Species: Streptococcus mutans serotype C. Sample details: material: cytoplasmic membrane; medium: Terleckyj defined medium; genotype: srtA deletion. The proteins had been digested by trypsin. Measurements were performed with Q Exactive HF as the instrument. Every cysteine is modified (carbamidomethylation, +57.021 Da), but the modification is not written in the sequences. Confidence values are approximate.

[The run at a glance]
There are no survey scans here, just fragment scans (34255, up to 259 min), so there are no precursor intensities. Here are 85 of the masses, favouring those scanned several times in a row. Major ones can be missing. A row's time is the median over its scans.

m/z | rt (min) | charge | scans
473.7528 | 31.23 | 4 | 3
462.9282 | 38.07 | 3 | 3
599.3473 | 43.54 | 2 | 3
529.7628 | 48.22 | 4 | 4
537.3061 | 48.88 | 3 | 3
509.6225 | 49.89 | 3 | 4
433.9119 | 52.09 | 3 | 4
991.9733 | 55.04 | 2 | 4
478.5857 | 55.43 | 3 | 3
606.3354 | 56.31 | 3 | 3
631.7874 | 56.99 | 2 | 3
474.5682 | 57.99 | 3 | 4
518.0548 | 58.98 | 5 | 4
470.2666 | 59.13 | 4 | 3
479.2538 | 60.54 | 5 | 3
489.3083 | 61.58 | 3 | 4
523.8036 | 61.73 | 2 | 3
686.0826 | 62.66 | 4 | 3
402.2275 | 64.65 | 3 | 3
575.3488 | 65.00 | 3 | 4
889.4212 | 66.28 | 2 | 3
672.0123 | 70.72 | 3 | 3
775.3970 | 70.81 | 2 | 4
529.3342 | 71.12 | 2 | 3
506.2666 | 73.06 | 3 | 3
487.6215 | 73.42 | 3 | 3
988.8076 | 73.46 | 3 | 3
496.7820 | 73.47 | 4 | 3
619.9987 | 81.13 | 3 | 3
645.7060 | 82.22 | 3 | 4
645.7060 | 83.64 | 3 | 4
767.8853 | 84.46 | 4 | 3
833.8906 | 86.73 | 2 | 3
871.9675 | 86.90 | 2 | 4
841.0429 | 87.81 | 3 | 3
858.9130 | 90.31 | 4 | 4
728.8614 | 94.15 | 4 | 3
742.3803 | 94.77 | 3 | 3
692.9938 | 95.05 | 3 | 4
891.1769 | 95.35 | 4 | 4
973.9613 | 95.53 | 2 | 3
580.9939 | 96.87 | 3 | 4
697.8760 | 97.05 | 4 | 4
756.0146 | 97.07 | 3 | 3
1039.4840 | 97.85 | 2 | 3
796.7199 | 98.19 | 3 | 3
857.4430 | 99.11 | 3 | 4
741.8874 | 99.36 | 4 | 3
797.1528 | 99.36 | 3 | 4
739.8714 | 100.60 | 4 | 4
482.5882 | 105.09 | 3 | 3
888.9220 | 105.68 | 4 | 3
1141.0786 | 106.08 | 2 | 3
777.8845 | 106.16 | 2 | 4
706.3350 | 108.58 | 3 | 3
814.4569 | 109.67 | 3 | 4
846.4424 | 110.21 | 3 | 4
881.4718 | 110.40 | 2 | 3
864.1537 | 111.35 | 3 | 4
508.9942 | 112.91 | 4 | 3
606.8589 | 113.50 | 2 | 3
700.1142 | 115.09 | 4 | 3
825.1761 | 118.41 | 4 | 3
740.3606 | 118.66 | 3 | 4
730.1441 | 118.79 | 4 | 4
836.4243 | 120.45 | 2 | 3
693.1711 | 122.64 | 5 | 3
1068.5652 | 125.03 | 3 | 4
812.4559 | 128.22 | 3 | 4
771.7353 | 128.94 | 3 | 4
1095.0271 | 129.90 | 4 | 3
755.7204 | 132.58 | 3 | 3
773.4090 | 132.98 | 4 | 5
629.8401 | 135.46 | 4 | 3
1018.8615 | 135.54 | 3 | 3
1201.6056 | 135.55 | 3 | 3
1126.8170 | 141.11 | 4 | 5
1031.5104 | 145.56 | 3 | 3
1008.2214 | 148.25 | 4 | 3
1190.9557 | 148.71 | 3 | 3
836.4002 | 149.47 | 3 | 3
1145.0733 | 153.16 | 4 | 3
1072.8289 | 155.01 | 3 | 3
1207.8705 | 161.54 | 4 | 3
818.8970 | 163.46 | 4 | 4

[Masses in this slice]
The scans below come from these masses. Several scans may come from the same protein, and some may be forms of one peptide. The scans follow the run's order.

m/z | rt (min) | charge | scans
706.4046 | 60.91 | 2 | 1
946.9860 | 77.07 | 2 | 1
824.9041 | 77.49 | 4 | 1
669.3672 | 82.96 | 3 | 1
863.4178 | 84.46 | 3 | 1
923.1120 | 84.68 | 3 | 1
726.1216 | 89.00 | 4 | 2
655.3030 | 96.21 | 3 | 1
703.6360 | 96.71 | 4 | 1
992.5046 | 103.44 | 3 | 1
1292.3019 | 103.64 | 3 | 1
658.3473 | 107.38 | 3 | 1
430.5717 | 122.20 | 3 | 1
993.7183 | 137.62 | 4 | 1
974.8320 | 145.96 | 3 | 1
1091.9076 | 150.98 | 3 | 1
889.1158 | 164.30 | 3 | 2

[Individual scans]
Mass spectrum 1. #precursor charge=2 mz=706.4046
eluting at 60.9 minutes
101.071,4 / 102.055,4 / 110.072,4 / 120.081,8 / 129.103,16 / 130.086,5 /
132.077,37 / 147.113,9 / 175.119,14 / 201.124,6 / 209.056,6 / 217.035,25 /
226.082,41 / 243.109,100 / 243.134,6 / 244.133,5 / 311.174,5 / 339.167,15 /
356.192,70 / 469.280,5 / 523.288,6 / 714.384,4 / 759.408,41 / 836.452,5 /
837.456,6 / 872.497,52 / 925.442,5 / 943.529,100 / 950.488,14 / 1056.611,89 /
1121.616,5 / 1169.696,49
Peptide matches:
  NQLLAINQQLTR [0.99]
Fragment annotation:
101.07: Q immonium
175.12: y1
226.08: b2-NH3
243.11: b2
339.17: b3-NH3
356.19: b3
469.28: b4
523.29: b5-NH3
759.41: y6
872.50: y7
943.53: y8
1056.61: y9
1169.70: y10

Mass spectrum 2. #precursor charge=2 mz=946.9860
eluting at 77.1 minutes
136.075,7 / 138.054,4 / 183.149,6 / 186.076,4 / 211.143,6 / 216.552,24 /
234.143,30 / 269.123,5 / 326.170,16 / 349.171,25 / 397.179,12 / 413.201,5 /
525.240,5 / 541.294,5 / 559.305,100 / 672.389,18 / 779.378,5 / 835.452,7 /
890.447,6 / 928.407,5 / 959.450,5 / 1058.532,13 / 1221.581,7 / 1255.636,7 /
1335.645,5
Peptide matches:
  LPGNQQGTYVYLPIDSK [0.90]
Fragment annotation:
136.08: Y immonium
183.15: a2
211.14: b2
234.14: y2
269.12: internal PGN
326.17: internal PID
349.17: y3
397.18: internal PGNQ
413.20: internal PIDS
525.24: internal PGNQQ
541.29: y5-H2O
559.31: y5
672.39: y6
835.45: y7
890.45: y16^2
959.45: b9
1058.53: b10
1221.58: b11
1255.64: y11

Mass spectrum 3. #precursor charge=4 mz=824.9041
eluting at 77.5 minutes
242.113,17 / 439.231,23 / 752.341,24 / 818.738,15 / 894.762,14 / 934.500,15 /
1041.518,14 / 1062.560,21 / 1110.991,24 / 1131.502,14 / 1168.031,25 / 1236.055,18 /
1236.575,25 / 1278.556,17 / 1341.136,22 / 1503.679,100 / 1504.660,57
Peptide matches:
  TTGALTAPIHLSTTYQHPQFGQSTGFDYTR [0.90]
Fragment annotation:
242.11: b3-H2O
439.23: y3
752.34: y13^2
1041.52: b29^3
1110.99: y19^2
1131.50: y10
1236.06: y21^2
1278.56: y11
1341.14: y23^2
1503.68: y13

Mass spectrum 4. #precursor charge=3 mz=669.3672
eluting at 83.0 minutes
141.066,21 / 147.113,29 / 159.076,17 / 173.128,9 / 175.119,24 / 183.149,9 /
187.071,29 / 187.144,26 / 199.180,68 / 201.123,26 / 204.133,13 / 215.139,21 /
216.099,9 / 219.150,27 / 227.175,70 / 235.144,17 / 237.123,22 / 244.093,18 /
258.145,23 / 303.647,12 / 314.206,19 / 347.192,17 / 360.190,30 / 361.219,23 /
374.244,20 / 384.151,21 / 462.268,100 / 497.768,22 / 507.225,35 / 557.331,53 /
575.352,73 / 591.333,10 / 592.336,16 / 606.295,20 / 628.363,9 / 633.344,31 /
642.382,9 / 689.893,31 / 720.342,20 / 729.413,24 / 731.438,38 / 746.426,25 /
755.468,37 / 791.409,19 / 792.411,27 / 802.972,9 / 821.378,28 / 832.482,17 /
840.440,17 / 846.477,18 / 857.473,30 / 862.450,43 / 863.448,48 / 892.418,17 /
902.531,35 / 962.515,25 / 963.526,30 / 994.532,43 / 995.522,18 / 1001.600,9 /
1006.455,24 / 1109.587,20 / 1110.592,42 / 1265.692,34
Peptide matches:
  ADQSLLISALHQTAPLAEK [0.99]
Fragment annotation:
147.11: y1
159.08: a2
187.07: b2
258.15: y2-H2O
314.21: internal SLL
347.19: y3
384.15: b4-H2O
497.77: y9^2
557.33: y5
628.36: y6
633.34: y12^2
689.89: y13^2
729.41: y7
746.43: y14^2
802.97: y15^2
840.44: y8-NH3
846.48: y16^2
857.47: y8
994.53: y9
1265.69: y12
Further peaks fit a co-eluting peptide: ITYVEGDKSHMDWDYTGVLTSVR (4+, m/z 668.82): y1 175.12, b2 215.14, y3 361.22, y4 462.27, y5 575.35, y7 731.44

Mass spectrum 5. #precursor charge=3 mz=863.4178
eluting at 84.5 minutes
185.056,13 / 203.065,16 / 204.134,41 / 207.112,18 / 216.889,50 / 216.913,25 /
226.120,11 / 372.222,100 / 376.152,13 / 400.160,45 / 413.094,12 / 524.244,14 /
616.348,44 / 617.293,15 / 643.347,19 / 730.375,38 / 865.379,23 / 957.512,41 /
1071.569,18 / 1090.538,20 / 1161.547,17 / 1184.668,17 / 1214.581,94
Peptide matches:
  DSDGDGQPDYLQLIADNKATVPQK [0.60]
  other [0.40]
Fragment annotation:
185.06: b2-H2O
203.07: b2
372.22: y3
376.15: internal PDY
617.29: internal PDYLQ
730.38: internal PDYLQL
957.51: y17^2
1071.57: y10
1184.67: y11

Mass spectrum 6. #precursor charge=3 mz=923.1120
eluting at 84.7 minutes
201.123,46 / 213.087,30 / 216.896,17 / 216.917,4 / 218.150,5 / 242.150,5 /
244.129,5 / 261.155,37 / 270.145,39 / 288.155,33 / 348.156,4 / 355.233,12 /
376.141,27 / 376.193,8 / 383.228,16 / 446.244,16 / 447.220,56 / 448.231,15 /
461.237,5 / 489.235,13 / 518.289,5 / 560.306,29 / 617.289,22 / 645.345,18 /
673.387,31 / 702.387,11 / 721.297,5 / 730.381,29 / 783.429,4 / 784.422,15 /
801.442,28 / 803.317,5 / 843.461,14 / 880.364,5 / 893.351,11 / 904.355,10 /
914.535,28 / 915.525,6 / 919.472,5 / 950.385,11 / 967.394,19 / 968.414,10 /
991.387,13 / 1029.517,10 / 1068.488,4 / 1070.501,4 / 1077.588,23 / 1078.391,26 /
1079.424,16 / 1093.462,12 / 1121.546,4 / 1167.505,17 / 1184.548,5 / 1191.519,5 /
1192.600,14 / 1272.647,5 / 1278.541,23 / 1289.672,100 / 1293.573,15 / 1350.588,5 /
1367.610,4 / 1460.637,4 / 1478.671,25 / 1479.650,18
Peptide matches:
  SISISSTKDSDGDGQPDYLQLIADNK [0.99]
Fragment annotation:
201.12: b2
213.09: internal PD
242.15: internal LQ
244.13: y2-NH3
261.16: y2
270.15: b3-H2O
288.16: b3
355.23: internal LQL
383.23: b4-H2O
447.22: y4
489.24: internal PDYL
560.31: y5
617.29: internal PDYLQ
645.35: y11^2
673.39: y6
730.38: internal PDYLQL
783.43: y7-H2O
784.42: y7-NH3
801.44: y7
914.54: y8
919.47: b9
1077.59: y9
1121.55: b11
1192.60: y10
1272.65: y11-NH3
1289.67: y11
1293.57: b13
1350.59: b14
1460.64: b15-H2O
1478.67: b15

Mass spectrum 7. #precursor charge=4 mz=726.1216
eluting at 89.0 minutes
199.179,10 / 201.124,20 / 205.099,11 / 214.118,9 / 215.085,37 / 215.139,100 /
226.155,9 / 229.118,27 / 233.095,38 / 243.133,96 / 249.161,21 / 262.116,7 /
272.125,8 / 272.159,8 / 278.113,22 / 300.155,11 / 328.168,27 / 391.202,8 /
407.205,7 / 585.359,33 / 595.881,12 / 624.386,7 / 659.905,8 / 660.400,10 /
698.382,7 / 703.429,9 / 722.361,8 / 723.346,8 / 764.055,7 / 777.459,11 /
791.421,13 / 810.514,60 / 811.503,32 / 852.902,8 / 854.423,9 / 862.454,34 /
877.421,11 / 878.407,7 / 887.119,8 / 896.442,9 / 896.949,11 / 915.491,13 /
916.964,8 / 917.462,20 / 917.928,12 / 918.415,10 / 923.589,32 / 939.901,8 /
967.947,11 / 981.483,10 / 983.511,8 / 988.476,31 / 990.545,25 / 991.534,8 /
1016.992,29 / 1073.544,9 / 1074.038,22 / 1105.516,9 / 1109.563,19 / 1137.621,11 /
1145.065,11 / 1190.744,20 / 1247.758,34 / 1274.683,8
Peptide matches: unassigned

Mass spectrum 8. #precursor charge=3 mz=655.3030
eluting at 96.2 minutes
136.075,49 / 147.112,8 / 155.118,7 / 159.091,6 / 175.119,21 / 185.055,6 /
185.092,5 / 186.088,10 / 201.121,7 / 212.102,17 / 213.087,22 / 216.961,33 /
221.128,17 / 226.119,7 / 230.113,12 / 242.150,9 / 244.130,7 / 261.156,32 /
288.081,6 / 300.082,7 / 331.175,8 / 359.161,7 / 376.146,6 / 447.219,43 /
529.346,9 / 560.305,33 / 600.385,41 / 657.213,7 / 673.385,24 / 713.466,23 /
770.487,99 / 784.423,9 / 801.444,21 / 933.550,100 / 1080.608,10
Relative to scan 6, the neutral mass is about 803.43 Da lighter. Shared peaks include that scan's y2, y4, y5, y6 and y7.
Peptide matches:
  DSDGDGQPDYLQLIADNK [0.90]
Fragment annotation:
136.08: Y immonium
147.11: y1
185.06: b2-H2O
244.13: y2-NH3
261.16: y2
288.08: internal DGD
300.08: b3-H2O
359.16: y3-NH3
447.22: y4
560.31: y5
657.21: b7-H2O
673.39: y6
784.42: y7-NH3
801.44: y7
Further peaks fit a co-eluting peptide: GATFYGIAVALAR (2+, m/z 655.37): y1 175.12, b3 230.11, y5 529.35, y6 600.39, y7 713.47, y8 770.49, y9 933.55

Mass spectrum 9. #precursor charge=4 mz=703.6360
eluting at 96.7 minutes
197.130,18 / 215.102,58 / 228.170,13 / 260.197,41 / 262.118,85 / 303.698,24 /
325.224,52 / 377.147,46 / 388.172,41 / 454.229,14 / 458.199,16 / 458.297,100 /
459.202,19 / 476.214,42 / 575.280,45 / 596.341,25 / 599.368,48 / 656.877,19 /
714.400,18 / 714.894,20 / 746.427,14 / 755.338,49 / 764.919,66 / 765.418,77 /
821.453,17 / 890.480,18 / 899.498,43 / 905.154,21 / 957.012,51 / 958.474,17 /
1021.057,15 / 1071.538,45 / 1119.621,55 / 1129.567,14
Peptide matches: no reliable match

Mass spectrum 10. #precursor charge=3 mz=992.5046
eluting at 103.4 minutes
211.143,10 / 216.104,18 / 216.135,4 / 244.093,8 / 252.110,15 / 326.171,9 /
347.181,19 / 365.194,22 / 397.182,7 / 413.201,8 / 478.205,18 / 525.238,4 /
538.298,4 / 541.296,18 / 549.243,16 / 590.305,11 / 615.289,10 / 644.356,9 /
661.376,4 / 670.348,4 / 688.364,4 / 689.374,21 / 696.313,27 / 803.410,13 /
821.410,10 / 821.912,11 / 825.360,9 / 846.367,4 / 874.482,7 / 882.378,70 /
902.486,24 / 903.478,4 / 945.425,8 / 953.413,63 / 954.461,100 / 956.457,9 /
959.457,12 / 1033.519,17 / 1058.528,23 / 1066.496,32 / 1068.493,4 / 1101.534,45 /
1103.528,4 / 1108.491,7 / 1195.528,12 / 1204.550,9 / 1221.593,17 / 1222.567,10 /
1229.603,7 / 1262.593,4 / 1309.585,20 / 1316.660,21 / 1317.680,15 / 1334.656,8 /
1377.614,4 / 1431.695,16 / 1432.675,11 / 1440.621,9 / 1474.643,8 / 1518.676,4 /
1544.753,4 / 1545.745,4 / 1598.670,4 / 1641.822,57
Relative to scan 2, the neutral mass is about 1082.53 Da heavier. Recurring here: scan 2's b2, b9, b10 and b11. Shifted by that mass: that scan's y2 to 1316.66 (y10 here), y3 to 1431.70 (y11 here), y5 to 1641.82 (y13 here).
Peptide matches:
  LPGNQQGTYVYLPIDSKFPLENYYR [0.90]
Fragment annotation:
211.14: b2
326.17: internal PID
397.18: internal PGNQ
413.20: internal PIDS
525.24: internal PGNQQ
541.30: internal PIDSK
615.29: y4
688.36: internal PIDSKF
821.41: y13^2
821.91: y13^2 iso1
954.46: y7
959.46: b9
1058.53: b10
1101.53: y8
1204.55: b11-NH3
1221.59: b11
1229.60: b22-NH3^2
1316.66: y10
1334.66: b12
1431.70: y11
1544.75: y12
1545.75: y12 iso1
1641.82: y13

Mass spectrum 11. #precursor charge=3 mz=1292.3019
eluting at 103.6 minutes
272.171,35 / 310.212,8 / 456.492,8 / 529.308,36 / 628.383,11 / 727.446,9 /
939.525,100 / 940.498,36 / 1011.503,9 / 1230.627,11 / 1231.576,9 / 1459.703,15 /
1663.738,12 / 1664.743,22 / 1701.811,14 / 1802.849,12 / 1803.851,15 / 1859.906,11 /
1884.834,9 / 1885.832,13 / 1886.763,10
Peptide matches:
  FDIDAIHQAGYTTETPVIVTNQNDYQPDVVGSLPR picked at isotope +1 [0.80]
  FDIDAIHQAGYTTETPVIVTN(deam)QNDYQPDVVGSLPR [0.05]
  other [0.15]
The extra dalton could be deamidation or an isotope peak.
Fragment annotation under the best match:
272.17: y2
310.21: internal PVI
529.31: y5
628.38: y6
727.45: y7
939.53: y9
1011.50: b9
1230.63: y11
1231.58: b11
1459.70: y13
1663.74: b15
1664.74: b15 iso1
1701.81: y15
1802.85: y16
1803.85: y16 iso1
1859.91: b17

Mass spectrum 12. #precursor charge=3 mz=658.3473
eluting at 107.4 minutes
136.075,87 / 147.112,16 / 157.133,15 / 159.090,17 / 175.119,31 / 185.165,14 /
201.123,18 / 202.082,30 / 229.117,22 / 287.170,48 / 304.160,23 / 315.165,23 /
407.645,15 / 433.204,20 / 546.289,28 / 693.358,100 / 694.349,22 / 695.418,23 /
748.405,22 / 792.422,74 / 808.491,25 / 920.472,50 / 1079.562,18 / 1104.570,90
Peptide matches:
  SGGLVEVLNPSQVFLEER [0.99]
Fragment annotation:
175.12: y1
201.12: internal VE-CO
202.08: b3
229.12: internal VE
287.17: a4
304.16: y2
315.17: b4
433.20: y3
546.29: y4
693.36: y5
792.42: y6
920.47: y7
1104.57: y9

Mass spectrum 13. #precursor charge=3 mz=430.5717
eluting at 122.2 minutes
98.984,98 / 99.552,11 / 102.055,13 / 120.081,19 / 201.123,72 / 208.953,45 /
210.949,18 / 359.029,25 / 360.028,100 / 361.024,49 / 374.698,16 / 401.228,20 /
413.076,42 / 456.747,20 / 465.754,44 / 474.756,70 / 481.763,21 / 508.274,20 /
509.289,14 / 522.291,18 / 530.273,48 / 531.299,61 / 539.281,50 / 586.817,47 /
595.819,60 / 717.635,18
Peptide matches: no confident match

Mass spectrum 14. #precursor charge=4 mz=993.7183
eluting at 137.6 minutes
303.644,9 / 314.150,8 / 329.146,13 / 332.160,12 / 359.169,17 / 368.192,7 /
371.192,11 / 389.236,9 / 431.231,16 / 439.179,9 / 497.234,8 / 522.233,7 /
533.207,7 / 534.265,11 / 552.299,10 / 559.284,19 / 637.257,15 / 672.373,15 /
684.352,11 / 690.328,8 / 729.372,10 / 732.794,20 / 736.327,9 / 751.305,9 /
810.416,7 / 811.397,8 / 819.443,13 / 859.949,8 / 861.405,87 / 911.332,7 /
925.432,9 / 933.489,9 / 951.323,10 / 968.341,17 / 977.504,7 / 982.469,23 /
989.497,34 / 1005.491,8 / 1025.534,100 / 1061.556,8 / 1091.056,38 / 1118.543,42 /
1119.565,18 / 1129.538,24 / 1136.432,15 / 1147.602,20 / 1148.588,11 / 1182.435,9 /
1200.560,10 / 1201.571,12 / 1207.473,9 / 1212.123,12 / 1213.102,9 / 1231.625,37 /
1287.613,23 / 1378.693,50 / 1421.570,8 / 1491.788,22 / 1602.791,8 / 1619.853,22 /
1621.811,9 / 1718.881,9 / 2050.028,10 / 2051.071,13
Peptide matches: no reliable match

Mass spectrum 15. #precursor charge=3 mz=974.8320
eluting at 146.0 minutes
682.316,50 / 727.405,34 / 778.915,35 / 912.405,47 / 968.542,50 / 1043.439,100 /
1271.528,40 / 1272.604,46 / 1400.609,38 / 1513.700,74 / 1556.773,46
Peptide matches:
  TRGILGELQLSQIIEDIMTESQYER [0.90]
Fragment annotation:
682.32: y5
727.41: b7
912.41: y7
968.54: b9
1043.44: y8
1400.61: y11
1513.70: y12

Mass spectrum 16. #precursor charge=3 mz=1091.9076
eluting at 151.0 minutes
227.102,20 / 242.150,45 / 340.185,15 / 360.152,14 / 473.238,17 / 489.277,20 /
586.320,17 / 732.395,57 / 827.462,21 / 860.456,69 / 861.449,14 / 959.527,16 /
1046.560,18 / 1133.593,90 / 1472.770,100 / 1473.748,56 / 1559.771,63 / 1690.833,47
Peptide matches:
  IQPDFLIIDSIQTVMSPEISSVQGSVSQVR [0.90]
Fragment annotation:
227.10: internal PE
242.15: b2
340.19: internal PEI
360.15: internal PDF
473.24: internal PDFL
489.28: y4
586.32: internal PDFLI
732.40: y7
827.46: b7
860.46: y8
959.53: y9
1046.56: y10
1133.59: y11
1472.77: y14
1690.83: y16

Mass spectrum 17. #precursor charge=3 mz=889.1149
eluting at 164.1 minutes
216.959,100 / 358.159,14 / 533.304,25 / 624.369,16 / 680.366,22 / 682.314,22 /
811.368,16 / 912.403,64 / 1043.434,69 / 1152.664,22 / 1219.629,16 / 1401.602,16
Relative to scan 15, the neutral mass is about 257.15 Da lighter. The peaks in common include that scan's y5, y7 and y8.
Peptide matches:
  GILGELQLSQIIEDIMTESQYER [0.60]
  other [0.40]
Fragment annotation:
358.16: internal IED
682.31: y5
811.37: y6
912.40: y7
1043.43: y8
1152.66: b11

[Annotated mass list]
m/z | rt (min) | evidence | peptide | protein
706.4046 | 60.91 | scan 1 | NQLLAINQQLTR | rmuC
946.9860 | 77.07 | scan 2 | LPGNQQGTYVYLPIDSK | rmuC
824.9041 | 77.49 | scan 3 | TTGALTAPIHLSTTYQHPQFGQSTGFDYTR | Cystathionine gamma-synthase (A0AAX1K2J4)
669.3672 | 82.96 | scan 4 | ADQSLLISALHQTAPLAEK | 5'-nucleotidase (Q8CVC5)
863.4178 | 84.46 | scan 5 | DSDGDGQPDYLQLIADNKATVPQK (uncertain) | 5'-nucleotidase (Q8CVC5), if the peptide is right
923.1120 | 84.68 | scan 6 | SISISSTKDSDGDGQPDYLQLIADNK | 5'-nucleotidase (Q8CVC5)
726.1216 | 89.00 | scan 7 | unknown | -
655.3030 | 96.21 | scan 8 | DSDGDGQPDYLQLIADNK | 5'-nucleotidase (Q8CVC5)
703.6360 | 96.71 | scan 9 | unknown | -
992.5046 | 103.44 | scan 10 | LPGNQQGTYVYLPIDSKFPLENYYR | rmuC
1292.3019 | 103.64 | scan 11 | FDIDAIHQAGYTTETPVIVTNQNDYQPDVVGSLPR picked at isotope +1 (uncertain) | treP
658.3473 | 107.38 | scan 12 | SGGLVEVLNPSQVFLEER | radA
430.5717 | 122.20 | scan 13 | unknown | -
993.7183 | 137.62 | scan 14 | unknown | -
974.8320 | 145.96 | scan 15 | TRGILGELQLSQIIEDIMTESQYER | rmuC
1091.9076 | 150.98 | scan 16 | IQPDFLIIDSIQTVMSPEISSVQGSVSQVR | radA
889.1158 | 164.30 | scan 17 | GILGELQLSQIIEDIMTESQYER (uncertain) | rmuC, if the peptide is right

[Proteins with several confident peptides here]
- Scans 1, 2, 10 and 15: 4 peptides of DNA recombination protein RmuC (rmuC, A0AAX1K0M4). These scans cover residues 55-66, 178-202 and 220-244 of its 424 residues. Scan 17 may belong here too.
- Scans 4, 6 and 8: 3 peptides of 5'-nucleotidase (SMU_1213c, Q8CVC5). These scans cover residues 626-651 and 679-697 of its 704 residues. Scan 5 may belong here too.
- Scans 12 and 16: 2 peptides of DNA repair protein RadA (radA, A0AAX1K1T7). These scans cover residues 175-204 and 280-297 of its 466 residues.